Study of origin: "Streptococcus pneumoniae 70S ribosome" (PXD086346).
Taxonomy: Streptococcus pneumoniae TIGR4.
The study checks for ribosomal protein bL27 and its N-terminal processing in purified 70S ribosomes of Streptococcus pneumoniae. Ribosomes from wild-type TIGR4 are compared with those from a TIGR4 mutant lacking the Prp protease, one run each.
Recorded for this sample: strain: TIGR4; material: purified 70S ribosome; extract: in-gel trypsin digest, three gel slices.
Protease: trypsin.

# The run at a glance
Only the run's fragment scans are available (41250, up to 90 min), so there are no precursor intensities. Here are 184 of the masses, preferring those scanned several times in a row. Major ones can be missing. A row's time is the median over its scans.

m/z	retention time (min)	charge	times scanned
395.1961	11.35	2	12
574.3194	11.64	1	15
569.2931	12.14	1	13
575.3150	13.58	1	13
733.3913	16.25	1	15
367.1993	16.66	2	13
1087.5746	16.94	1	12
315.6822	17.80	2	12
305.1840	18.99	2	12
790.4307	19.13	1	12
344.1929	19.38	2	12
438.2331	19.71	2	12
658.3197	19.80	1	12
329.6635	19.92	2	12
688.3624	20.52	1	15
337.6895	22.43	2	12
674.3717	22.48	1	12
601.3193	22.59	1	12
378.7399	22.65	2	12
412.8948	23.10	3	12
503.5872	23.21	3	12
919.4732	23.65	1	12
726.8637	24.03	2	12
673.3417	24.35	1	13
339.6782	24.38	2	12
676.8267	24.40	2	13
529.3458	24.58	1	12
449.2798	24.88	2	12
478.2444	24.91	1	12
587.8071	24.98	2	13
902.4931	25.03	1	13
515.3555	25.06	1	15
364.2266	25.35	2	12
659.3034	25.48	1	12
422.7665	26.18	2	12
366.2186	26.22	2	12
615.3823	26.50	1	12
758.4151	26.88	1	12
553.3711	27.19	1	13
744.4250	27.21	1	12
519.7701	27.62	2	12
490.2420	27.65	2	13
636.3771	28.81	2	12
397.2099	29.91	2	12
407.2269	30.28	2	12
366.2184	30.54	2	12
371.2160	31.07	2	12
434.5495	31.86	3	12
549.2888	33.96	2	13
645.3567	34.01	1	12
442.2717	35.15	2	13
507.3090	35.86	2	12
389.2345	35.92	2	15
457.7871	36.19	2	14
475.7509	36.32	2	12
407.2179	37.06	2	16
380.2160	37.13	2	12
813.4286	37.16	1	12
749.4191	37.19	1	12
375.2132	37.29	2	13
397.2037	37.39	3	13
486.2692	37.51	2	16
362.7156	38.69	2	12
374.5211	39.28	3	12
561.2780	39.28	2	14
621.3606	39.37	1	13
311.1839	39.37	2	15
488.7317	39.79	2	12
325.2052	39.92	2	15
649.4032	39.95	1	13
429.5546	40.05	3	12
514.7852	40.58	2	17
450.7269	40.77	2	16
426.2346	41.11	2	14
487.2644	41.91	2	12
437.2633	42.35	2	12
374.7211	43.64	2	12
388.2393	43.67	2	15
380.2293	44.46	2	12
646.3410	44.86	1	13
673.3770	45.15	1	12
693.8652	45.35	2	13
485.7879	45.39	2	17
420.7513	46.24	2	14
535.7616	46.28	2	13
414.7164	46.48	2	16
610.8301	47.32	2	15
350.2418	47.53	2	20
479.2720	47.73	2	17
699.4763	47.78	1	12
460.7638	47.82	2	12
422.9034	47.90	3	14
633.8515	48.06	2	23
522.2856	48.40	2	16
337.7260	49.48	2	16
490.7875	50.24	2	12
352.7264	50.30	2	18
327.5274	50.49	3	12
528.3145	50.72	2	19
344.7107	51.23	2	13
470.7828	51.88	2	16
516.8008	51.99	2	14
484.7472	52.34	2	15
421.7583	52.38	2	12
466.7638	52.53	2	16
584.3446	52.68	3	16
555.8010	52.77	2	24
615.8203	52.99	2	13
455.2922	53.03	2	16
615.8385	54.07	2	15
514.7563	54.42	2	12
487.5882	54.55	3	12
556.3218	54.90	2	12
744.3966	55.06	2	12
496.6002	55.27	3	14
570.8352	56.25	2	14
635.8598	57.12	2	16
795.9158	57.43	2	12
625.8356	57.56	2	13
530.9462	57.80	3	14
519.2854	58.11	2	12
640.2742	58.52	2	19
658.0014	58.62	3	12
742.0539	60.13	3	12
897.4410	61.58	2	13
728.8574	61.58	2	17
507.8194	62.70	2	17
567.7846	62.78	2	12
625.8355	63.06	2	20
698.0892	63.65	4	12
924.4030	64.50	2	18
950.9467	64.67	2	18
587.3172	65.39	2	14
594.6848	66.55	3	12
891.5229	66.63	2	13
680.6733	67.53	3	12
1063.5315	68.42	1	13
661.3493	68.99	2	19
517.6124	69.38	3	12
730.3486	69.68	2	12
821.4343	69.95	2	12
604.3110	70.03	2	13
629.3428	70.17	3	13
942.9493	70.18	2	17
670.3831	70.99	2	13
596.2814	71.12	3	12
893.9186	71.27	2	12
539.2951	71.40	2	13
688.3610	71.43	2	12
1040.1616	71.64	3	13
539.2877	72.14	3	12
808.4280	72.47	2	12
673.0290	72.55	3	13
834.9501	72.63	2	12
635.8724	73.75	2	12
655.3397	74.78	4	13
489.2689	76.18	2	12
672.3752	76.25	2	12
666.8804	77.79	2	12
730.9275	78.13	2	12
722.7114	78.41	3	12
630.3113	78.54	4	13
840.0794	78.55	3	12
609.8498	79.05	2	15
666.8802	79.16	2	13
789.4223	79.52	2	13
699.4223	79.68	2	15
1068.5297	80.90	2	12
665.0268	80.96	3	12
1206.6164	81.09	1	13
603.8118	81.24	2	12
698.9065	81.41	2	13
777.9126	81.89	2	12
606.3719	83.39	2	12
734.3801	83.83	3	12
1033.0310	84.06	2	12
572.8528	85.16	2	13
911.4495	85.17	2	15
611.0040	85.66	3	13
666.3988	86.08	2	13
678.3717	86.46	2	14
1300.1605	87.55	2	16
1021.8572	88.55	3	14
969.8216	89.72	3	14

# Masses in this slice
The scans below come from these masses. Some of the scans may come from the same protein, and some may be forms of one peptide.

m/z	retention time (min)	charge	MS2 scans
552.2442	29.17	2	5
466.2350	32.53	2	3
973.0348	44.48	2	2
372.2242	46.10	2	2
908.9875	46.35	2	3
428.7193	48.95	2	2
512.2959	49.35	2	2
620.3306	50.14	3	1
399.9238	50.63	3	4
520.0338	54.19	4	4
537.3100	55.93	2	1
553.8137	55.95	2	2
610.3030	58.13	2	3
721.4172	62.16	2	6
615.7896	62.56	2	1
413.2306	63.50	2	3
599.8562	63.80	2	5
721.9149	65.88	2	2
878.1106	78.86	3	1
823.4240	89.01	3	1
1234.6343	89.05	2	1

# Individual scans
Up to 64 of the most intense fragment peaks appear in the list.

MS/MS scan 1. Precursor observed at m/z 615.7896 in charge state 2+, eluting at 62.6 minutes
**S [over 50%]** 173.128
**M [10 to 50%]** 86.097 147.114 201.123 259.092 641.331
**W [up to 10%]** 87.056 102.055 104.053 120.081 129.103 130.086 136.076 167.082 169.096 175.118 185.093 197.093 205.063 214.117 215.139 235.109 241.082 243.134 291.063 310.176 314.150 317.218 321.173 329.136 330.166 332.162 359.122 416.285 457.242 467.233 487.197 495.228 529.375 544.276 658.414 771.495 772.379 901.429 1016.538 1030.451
Peak assignments: 147.11 -> y1 +K, 310.18 -> y2 +Y, 457.24 -> y3 +F, 544.28 -> y4 +S, 641.33 -> y5 +P, 321.17 -> y5^2+, 772.38 -> y6 +M, 901.43 -> y7 +E, 1030.45 -> y8 +E, 201.12 -> b2 +SL, 330.17 -> b3 +E, 129.10 -> y1-H2O, 130.09 -> y1-NH3, 173.13 -> a2, 167.08 -> internal PS-H2O, 185.09 -> internal PS, 215.14 -> internal LE-CO, 235.11 -> internal SF, 241.08 -> internal EE-H2O, 243.13 -> internal LE, 259.09 -> internal EE, 314.15 -> internal PSF-H2O, 332.16 -> internal PSF, 495.23 -> internal PSFY, 86.10 -> L/I immonium, 102.06 -> E immonium, 104.05 -> M immonium, 120.08 -> F immonium, 136.08 -> Y immonium
Leading candidate: SLEEMPSFYK
Conf.: 0.99
Likely co-fragmented peptide: VNDEIEIVGIK (2+, m/z 614.84): 317.22 -> y3, 416.29 -> y4, 529.38 -> y5, 658.41 -> y6, 771.50 -> y7

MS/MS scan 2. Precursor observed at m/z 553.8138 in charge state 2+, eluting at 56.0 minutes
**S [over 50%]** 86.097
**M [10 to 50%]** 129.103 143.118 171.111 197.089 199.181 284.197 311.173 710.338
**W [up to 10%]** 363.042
Peak assignments: 710.34 -> y7, 171.11 -> b2 +IG, 284.20 -> b3 +L, 129.10 -> y1-H2O, 143.12 -> a2, 86.10 -> L/I immonium
Leading candidate: IGLIGYTNAGK
Conf.: 0.90

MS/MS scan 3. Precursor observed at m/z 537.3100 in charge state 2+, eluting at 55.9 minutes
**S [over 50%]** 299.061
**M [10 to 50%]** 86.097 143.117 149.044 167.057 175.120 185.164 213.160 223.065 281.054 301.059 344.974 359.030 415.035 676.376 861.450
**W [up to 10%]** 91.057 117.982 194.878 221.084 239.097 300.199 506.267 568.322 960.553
Peak assignments: 175.12 -> y1 +R, 506.27 -> y4 +MLS, 676.38 -> y6 +GI, 861.45 -> y8 +GQ, 213.16 -> b2 +LV, 185.16 -> a2, 86.10 -> L/I immonium
Leading candidate: LVGQGIMLSR
Conf.: 0.90

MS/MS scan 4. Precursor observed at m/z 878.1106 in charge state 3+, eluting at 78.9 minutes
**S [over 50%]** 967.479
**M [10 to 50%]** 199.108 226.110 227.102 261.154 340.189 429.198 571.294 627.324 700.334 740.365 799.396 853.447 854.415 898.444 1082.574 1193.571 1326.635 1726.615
Peak assignments: none
Leading candidate: unassigned

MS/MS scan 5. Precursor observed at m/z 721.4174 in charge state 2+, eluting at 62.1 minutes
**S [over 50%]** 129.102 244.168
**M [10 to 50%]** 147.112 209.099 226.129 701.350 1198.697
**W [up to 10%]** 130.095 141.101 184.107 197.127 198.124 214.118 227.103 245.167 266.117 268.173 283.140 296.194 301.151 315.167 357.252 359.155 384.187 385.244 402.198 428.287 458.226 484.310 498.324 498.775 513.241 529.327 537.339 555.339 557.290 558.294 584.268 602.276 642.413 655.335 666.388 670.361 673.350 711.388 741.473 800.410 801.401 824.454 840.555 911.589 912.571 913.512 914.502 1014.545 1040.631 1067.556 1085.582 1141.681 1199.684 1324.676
Peak assignments: 147.11 -> y1 +K, 244.17 -> y2 +P, 357.25 -> y3 +L, 428.29 -> y4 +A, 529.33 -> y5 +T, 642.41 -> y6 +L, 741.47 -> y7 +V, 840.56 -> y8 +V, 911.59 -> y9 +A, 1040.63 -> y10 +E, 1141.68 -> y11 +T, 1198.70 -> y12 +G, 301.15 -> b3 +DKG, 402.20 -> b4 +T, 602.28 -> b6 +EA, 701.35 -> b7 +V, 800.41 -> b8 +V, 913.51 -> b9 +L, 1014.55 -> b10 +T, 1085.58 -> b11 +A, 129.10 -> y1-H2O, 227.10 -> b2-NH3, 283.14 -> b3-H2O, 384.19 -> b4-H2O, 584.27 -> b6-H2O, 498.78 -> b10-H2O^2+, 1067.56 -> b11-H2O, 673.35 -> a7, 359.16 -> internal GTEA, 385.24 -> internal VLTA
Leading candidate: DKGTEAVVLTALPK
Conf.: 0.99

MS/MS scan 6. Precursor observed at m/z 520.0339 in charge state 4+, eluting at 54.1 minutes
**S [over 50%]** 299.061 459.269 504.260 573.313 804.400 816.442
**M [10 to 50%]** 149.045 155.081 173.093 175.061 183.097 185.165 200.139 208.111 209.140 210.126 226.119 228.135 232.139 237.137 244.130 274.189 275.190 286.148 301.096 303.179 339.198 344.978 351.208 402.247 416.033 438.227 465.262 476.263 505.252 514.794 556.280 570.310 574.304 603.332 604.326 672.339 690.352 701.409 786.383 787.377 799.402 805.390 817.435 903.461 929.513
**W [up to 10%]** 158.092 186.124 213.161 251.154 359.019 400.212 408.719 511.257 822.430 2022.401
Peak assignments: 232.14 -> y2 +GR, 303.18 -> y3 +A, 402.25 -> y4 +V, 459.27 -> y5 +G, 573.31 -> y6 +N, 701.41 -> y7 +K, 351.21 -> y7^2+, 816.44 -> y8 +D, 408.72 -> y8^2+, 929.51 -> y9 +L, 465.26 -> y9^2+, 514.79 -> y10^2+ +V, 158.09 -> y1-NH3, 286.15 -> y3-NH3, 556.28 -> y6-NH3, 799.40 -> y8-NH3, 400.21 -> y8-NH3^2+, 570.31 -> y11-NH3^2+, 504.26 -> b5-H2O, 603.33 -> b6-H2O, 690.35 -> b7-H2O, 804.40 -> b8-H2O, 805.39 -> b8-NH3, 903.46 -> b9-H2O, 173.09 -> a2, 244.13 -> a3, 185.17 -> internal VL-CO, 200.14 -> internal VQ-CO, 209.14 -> internal HV-CO, 213.16 -> internal VL, 228.14 -> internal VQ, 237.14 -> internal HV
Leading candidate: EAAIHVSNVQVLDKNGVAGR
Conf.: 0.90

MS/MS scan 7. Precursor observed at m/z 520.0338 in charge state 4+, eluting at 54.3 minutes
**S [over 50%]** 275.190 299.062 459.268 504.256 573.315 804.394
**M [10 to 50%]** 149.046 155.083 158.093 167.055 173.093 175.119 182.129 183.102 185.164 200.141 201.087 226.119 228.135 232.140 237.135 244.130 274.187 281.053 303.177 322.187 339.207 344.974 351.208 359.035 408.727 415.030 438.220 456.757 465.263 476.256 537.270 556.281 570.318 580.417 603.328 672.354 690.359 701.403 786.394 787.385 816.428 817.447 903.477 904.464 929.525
The same precursor as scan 6 and at about the same time. Recurring here: scan 6's y5, y6, y7, y7^2+, y8, y8^2+, y9 and y9^2+.
Peak assignments: 175.12 -> y1 +R, 232.14 -> y2 +G, 303.18 -> y3 +A, 459.27 -> y5 +GV, 573.32 -> y6 +N, 701.40 -> y7 +K, 351.21 -> y7^2+, 816.43 -> y8 +D, 408.73 -> y8^2+, 929.53 -> y9 +L, 465.26 -> y9^2+, 201.09 -> b2 +EA, 158.09 -> y1-NH3, 556.28 -> y6-NH3, 456.76 -> y9-NH3^2+, 570.32 -> y11-NH3^2+, 504.26 -> b5-H2O, 603.33 -> b6-H2O, 690.36 -> b7-H2O, 804.39 -> b8-H2O, 903.48 -> b9-H2O, 904.46 -> b9-NH3, 173.09 -> a2, 244.13 -> a3, 200.14 -> internal VQ-CO, 228.14 -> internal VQ, 237.14 -> internal HV, 322.19 -> internal AIH
Leading candidate: EAAIHVSNVQVLDKNGVAGR
Conf.: 0.90

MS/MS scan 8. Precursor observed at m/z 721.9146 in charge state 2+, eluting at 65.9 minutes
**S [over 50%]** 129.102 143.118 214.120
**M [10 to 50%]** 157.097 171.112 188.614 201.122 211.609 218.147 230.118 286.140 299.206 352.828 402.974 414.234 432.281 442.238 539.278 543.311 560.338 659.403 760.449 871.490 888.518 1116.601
Peak assignments: 218.15 -> y2 +AK, 432.28 -> y4 +TI, 560.34 -> y5 +Q, 659.40 -> y6 +V, 760.45 -> y7 +T, 888.52 -> y8 +Q, 157.10 -> b2 +GV, 214.12 -> b3 +G, 442.24 -> b5 +ID, 201.12 -> y2-NH3, 543.31 -> y5-NH3, 871.49 -> y8-NH3, 129.10 -> a2, 414.23 -> a5, 143.12 -> internal GI-CO, 171.11 -> internal GI, 286.14 -> internal GID
Leading candidate: GVGIDIQTVQTIAK
Conf.: 0.99

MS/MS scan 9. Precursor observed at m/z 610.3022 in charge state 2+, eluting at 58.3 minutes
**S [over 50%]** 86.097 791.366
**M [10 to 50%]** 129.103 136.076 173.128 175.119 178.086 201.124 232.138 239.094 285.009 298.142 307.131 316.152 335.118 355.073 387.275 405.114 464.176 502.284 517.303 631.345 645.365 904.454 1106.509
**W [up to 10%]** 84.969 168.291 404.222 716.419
Peak assignments: 175.12 -> y1 +R, 387.28 -> y3 +LV, 631.35 -> y5 +ED, 791.37 -> y6 +C[Carbamidomethyl], 904.45 -> y7 +I, 1106.51 -> y9 +SD, 201.12 -> b2 +LS, 316.15 -> b3 +D, 298.14 -> b3-H2O, 173.13 -> a2, 86.10 -> L/I immonium
Leading candidate: LSDIC[Carbamidomethyl]EDLVR
Conf.: 0.99

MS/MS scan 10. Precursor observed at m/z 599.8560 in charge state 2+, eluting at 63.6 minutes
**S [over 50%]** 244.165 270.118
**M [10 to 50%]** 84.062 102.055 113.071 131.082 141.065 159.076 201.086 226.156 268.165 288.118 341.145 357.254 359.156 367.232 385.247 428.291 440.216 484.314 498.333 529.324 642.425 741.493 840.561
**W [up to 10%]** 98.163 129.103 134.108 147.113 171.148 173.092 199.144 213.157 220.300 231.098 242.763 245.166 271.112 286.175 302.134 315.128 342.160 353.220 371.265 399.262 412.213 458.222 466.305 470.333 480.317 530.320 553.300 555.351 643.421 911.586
Against scan 5, this peptide measures about 243.12 Da lighter. Recurring here: scan 5's y1, y2, y3, y4, y6, y8 and y9. Moved by the same mass: scan 5's b4 to 159.08 (b2 here), b6 to 359.16 (b4 here), b7 to 458.22 (b5 here).
Peak assignments: 147.11 -> y1 +K, 244.17 -> y2 +P, 357.25 -> y3 +L, 428.29 -> y4 +A, 642.43 -> y6 +LT, 741.49 -> y7 +V, 840.56 -> y8 +V, 911.59 -> y9 +A, 159.08 -> b2 +GT, 288.12 -> b3 +E, 359.16 -> b4 +A, 458.22 -> b5 +V, 129.10 -> y1-H2O, 226.16 -> y2-H2O, 141.07 -> b2-H2O, 341.15 -> b4-H2O, 440.22 -> b5-H2O, 131.08 -> a2, 171.15 -> internal VV-CO, 173.09 -> internal TA, 199.14 -> internal VV, 201.09 -> internal EA, 231.10 -> internal TE, 268.17 -> internal LTA-H2O, 286.18 -> internal LTA, 302.13 -> internal TEA, 385.25 -> internal VLTA, 399.26 -> internal LTAL, 102.06 -> E immonium
Leading candidate: GTEAVVLTALPK
Conf.: 0.99

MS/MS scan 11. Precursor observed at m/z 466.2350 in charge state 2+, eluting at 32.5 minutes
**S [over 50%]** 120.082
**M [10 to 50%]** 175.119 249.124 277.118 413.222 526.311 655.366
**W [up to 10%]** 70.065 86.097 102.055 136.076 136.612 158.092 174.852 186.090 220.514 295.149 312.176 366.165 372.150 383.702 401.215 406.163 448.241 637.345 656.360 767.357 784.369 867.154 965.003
Peak assignments: 175.12 -> y1 +R, 312.18 -> y2 +H, 413.22 -> y3 +T, 526.31 -> y4 +L, 277.12 -> b2 +FE, 406.16 -> b3 +E, 158.09 -> y1-NH3, 295.15 -> y2-NH3, 637.35 -> y5-H2O, 767.36 -> y6-NH3, 383.70 -> y6-H2O^2+, 249.12 -> a2, 86.10 -> L/I immonium, 102.06 -> E immonium, 120.08 -> F immonium
Leading candidate: FEELTHR
Conf.: 0.99

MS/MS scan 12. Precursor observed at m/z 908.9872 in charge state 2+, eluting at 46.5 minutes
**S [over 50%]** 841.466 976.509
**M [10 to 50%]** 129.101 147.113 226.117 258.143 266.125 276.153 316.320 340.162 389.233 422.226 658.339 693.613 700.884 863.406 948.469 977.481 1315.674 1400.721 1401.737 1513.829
Peak assignments: 147.11 -> y1 +K, 276.15 -> y2 +E, 389.23 -> y3 +I, 841.47 -> y8, 266.13 -> b2 +HQ, 422.23 -> b3 +R, 863.41 -> b7, 976.51 -> b8 +L, 1315.67 -> b12, 658.34 -> b12^2+, 129.10 -> y1-H2O, 258.14 -> y2-H2O, 226.12 -> internal PQ, 340.16 -> internal PQGG
Leading candidate: HQRPTNELPQGGIIEK
Conf.: 0.99

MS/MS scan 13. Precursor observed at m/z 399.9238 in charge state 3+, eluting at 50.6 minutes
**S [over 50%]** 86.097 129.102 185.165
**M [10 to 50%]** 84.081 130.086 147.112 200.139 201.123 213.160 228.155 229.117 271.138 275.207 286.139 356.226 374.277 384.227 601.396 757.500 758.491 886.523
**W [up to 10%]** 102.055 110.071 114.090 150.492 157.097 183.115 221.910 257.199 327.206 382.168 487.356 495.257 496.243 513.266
Peak assignments: 147.11 -> y1 +K, 275.21 -> y2 +K, 374.28 -> y3 +V, 487.36 -> y4 +I, 601.40 -> y5 +N, 757.50 -> y7 +GV, 886.52 -> y8 +E, 213.16 -> b2 +VI, 129.10 -> y1-H2O, 130.09 -> y1-NH3, 185.17 -> a2, 157.10 -> internal GV, 201.12 -> internal VE-CO, 229.12 -> internal VE, 271.14 -> internal GVN, 286.14 -> internal VEG, 84.08 -> K-NH3 immonium, 86.10 -> L/I immonium, 102.06 -> E immonium
Leading candidate: VIVEGVNIVKK
Conf.: 0.99

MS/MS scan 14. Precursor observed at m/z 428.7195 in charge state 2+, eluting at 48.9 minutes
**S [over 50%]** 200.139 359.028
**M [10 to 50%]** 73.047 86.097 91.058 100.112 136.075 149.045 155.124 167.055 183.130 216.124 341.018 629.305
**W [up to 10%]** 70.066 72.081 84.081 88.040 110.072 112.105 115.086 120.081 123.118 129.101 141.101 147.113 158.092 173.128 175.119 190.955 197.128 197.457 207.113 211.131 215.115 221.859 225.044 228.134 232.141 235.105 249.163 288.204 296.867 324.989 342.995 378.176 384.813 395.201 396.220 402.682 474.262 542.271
Peak assignments: 175.12 -> y1 +R, 232.14 -> y2 +G, 395.20 -> y3 +Y, 542.27 -> y4 +F, 629.31 -> y5 +S, 228.13 -> b2 +NI, 158.09 -> y1-NH3, 215.12 -> y2-NH3, 378.18 -> y3-NH3, 200.14 -> a2, 86.10 -> L/I immonium, 120.08 -> F immonium, 136.08 -> Y immonium
Leading candidate: NISFYGR
Conf.: 0.99

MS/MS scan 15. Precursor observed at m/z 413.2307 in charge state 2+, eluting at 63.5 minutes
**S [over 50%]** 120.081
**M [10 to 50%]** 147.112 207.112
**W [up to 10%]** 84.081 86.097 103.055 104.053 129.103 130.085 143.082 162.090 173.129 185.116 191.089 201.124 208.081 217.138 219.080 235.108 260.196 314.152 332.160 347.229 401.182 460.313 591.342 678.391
Peak assignments: 147.11 -> y1 +K, 260.20 -> y2 +I, 347.23 -> y3 +S, 460.31 -> y4 +L, 591.34 -> y5 +M, 678.39 -> y6 +S, 235.11 -> b2 +FS, 129.10 -> y1-H2O, 130.09 -> y1-NH3, 207.11 -> a2, 173.13 -> internal LS-CO, 201.12 -> internal LS, 219.08 -> internal SM, 84.08 -> K-NH3 immonium, 86.10 -> L/I immonium, 104.05 -> M immonium, 120.08 -> F immonium
Leading candidate: FSMLSIK
Conf.: 0.99

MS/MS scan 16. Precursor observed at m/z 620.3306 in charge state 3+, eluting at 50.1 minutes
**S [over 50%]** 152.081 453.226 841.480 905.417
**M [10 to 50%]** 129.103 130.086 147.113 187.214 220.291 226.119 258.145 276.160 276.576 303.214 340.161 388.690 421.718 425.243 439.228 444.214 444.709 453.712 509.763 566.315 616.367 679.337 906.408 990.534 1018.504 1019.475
Peak assignments: 147.11 -> y1 +K, 276.16 -> y2 +E, 616.37 -> y6, 841.48 -> y8 +PQ, 388.69 -> b6^2+, 905.42 -> b7 +E, 1018.50 -> b8 +L, 509.76 -> b8^2+, 679.34 -> b12^2+, 129.10 -> y1-H2O, 130.09 -> y1-NH3, 258.15 -> y2-H2O, 444.21 -> b7-H2O^2+, 444.71 -> b7-NH3^2+, 152.08 -> a1, 226.12 -> internal PQ, 340.16 -> internal PQGG
Leading candidate: [Acetyl]-HQRPTNELPQGGIIEK
Conf.: 0.35
Lower-ranked matches: something unlisted, 0.65

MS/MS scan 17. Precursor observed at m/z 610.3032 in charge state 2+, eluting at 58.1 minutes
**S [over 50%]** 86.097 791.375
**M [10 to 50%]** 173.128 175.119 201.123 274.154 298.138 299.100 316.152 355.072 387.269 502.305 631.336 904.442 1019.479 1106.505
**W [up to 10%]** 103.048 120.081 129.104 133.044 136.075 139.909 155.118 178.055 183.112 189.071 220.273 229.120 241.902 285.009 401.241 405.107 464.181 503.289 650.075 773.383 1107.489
Same precursor as scan 9 and at about the same time. Shared peaks include that scan's b2, b3, y1, y3, y5, y6, y7 and y9.
Peak assignments: 175.12 -> y1 +R, 387.27 -> y3 +LV, 502.31 -> y4 +D, 631.34 -> y5 +E, 791.38 -> y6 +C[Carbamidomethyl], 904.44 -> y7 +I, 1019.48 -> y8 +D, 1106.51 -> y9 +S, 201.12 -> b2 +LS, 316.15 -> b3 +D, 183.11 -> b2-H2O, 298.14 -> b3-H2O, 173.13 -> a2, 405.11 -> internal C[Carbamidomethyl]ED, 86.10 -> L/I immonium, 133.04 -> C(cam) immonium
Leading candidate: LSDIC[Carbamidomethyl]EDLVR
Conf.: 0.99

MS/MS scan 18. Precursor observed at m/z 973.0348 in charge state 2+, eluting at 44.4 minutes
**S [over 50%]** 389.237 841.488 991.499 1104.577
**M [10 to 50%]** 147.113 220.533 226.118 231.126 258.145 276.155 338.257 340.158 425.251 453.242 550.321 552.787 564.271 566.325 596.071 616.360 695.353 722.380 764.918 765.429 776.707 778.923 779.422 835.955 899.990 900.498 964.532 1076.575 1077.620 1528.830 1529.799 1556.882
Against scan 12, the neutral mass is about 128.10 Da heavier. The peaks in common include scan 12's y1, y2 and y3. Shifted by that mass, divided by the ion's charge: scan 12's b3 to 550.32 (b4 here), b7 to 991.50 (b8 here), b12^2+ to 722.38 (b13^2+ here).
Peak assignments: 147.11 -> y1 +K, 276.16 -> y2 +E, 389.24 -> y3 +I, 616.36 -> y6 +GGI, 841.49 -> y8 +PQ, 550.32 -> b4, 991.50 -> b8, 1104.58 -> b9 +L, 722.38 -> b13^2+, 778.92 -> b14^2+ +I, 899.99 -> b16^2+ +IE, 258.15 -> y2-H2O, 964.53 -> precursor-NH3^2+, 226.12 -> internal PQ, 453.24 -> internal PQGGI, 779.42 -> b14^2+ iso1, 900.50 -> b16^2+ iso1
Leading candidate: KHQRPTNELPQGGIIEK
Conf.: 0.99

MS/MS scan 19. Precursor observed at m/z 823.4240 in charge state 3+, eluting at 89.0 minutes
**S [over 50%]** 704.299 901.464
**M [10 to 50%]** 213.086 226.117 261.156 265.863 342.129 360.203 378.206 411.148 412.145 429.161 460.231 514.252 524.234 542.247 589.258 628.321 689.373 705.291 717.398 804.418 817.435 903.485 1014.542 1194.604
Peak assignments: 261.16 -> y2 +NK, 689.37 -> y6, 804.42 -> y7 +D, 901.46 -> y8 +P, 1014.54 -> y9 +I, 378.21 -> b3 +ITY, 817.44 -> precursor-H2O^3+, 342.13 -> internal PDE, 429.16 -> internal PDES, 542.25 -> internal PDESI, 589.26 -> internal PQYAE
Leading candidate: ITYLPQYAEDLFIPDESIVNK
Conf.: 0.90

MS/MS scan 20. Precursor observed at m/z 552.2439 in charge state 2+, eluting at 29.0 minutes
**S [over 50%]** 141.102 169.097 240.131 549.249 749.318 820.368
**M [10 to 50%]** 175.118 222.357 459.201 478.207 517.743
Peak assignments: 175.12 -> y1 +R, 478.21 -> y4 +GMD, 549.25 -> y5 +A, 749.32 -> y7 +AE, 820.37 -> y8 +A, 141.10 -> internal PA-CO, 169.10 -> internal PA
Leading candidate: GEPAAEAGMDR
Conf.: 0.99

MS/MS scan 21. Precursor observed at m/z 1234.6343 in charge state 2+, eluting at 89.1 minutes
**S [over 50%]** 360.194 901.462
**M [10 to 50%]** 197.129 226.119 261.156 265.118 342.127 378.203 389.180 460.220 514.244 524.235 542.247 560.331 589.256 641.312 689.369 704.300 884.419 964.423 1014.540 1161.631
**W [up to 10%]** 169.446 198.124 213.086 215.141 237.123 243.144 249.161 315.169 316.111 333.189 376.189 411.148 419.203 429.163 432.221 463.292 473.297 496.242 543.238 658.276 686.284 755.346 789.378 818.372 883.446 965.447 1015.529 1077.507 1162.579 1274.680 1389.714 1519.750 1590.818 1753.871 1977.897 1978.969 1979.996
The same neutral mass as scan 19, in a different charge state and at about the same time. Shared peaks include scan 19's b3, y2, y6, y8 and y9.
Peak assignments: 261.16 -> y2 +NK, 560.33 -> y5 +SIV, 689.37 -> y6 +E, 901.46 -> y8 +PD, 1014.54 -> y9 +I, 1161.63 -> y10 +F, 1274.68 -> y11 +L, 1389.71 -> y12 +D, 215.14 -> b2 +IT, 378.20 -> b3 +Y, 243.14 -> y2-H2O, 883.45 -> y8-H2O, 884.42 -> y8-NH3, 197.13 -> b2-H2O, 360.19 -> b3-H2O, 1978.97 -> b17-NH3, 198.12 -> internal PQ-CO, 213.09 -> internal PD, 226.12 -> internal PQ, 237.12 -> internal TY-CO, 265.12 -> internal TY, 316.11 -> internal AED, 342.13 -> internal PDE, 389.18 -> internal PQY, 429.16 -> internal PDES, 460.22 -> internal PQYA, 542.25 -> internal PDESI, 589.26 -> internal PQYAE, 641.31 -> internal PDESIV
Leading candidate: ITYLPQYAEDLFIPDESIVNK
Conf.: 0.99

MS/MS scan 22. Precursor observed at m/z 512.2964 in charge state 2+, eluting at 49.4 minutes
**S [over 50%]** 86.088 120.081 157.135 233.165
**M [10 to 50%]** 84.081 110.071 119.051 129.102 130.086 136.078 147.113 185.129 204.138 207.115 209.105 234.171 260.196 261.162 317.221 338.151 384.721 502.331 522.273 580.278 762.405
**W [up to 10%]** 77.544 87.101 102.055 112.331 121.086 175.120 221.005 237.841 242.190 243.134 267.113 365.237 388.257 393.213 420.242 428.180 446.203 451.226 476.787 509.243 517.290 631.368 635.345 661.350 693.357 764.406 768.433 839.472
Peak assignments: 147.11 -> y1 +K, 260.20 -> y2 +L, 502.33 -> y4 +LE, 631.37 -> y5 +E, 768.43 -> y6 +H, 384.72 -> y6^2+, 839.47 -> y7 +A, 420.24 -> y7^2+, 476.79 -> y8^2+ +L, 185.13 -> b2 +AL, 522.27 -> b5 +AHE, 635.35 -> b6 +L, 764.41 -> b7 +E, 129.10 -> y1-H2O, 130.09 -> y1-NH3, 242.19 -> y2-H2O, 157.14 -> a2, 338.15 -> internal AHE, 509.24 -> internal HELE, 84.08 -> K-NH3 immonium, 102.06 -> E immonium, 110.07 -> H immonium
Leading candidate: ALAHELELK
Conf.: 0.99

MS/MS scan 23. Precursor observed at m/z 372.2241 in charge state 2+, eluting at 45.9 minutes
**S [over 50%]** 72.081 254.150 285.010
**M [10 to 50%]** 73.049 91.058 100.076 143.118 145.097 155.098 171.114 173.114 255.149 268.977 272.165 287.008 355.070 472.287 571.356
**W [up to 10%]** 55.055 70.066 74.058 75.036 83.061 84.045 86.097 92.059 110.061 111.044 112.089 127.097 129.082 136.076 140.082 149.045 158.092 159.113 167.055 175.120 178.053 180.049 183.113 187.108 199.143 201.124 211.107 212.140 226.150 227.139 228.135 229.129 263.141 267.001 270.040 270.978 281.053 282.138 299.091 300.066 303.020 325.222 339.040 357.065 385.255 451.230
Peak assignments: none
Leading candidate: none found

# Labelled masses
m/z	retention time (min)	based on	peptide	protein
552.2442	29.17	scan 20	GEPAAEAGMDR	pyrH
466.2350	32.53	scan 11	FEELTHR	pyrH
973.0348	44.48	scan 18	KHQRPTNELPQGGIIEK	rplX
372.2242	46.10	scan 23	unlabelled	-
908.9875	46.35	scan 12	HQRPTNELPQGGIIEK	rplX
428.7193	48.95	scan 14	NISFYGR	cps4F
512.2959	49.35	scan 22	ALAHELELK	cps4F
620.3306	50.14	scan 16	[Acetyl]-HQRPTNELPQGGIIEK (only a guess)	rplX, if the peptide is right
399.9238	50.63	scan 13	VIVEGVNIVKK	rplX
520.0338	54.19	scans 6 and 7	EAAIHVSNVQVLDKNGVAGR	rplX
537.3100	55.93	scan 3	LVGQGIMLSR	hflX
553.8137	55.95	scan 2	IGLIGYTNAGK	hflX
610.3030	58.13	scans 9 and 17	LSDIC[Carbamidomethyl]EDLVR	cps4F
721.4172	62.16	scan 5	DKGTEAVVLTALPK	rplX
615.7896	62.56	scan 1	SLEEMPSFYK	cps4F
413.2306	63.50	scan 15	FSMLSIK	cps4F
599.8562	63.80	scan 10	GTEAVVLTALPK	rplX
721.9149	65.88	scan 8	GVGIDIQTVQTIAK	pyrH
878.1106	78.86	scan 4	unlabelled	-
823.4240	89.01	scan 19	ITYLPQYAEDLFIPDESIVNK	cps4F
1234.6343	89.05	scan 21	ITYLPQYAEDLFIPDESIVNK	cps4F

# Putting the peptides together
- Scans 1, 9, 14, 15, 17, 19, 21 and 22: 6 peptides of Capsular polysaccharide biosynthesis protein Cps4F (cps4F, A0A0H2UNL7). These scans cover residues 17-26, 198-218, 271-286, 288-297 and 366-372 of its 409 residues.
- Scans 2 and 3: 2 peptides of GTPase HflX (hflX, A0A0H2UP78). These scans cover residues 137-146 and 201-211 of its 412 residues.
- Scans 5, 6, 7, 10, 12, 13 and 18: 6 peptides of Large ribosomal subunit protein uL24 (rplX, P60629). These scans cover residues 16-29 and 33-79 of its 101 residues. Scan 16 may belong here too.
- Scans 8, 11 and 20: 3 peptides of Uridylate kinase (pyrH, Q97R83). These scans cover residues 25-38, 62-72 and 184-190 of its 247 residues.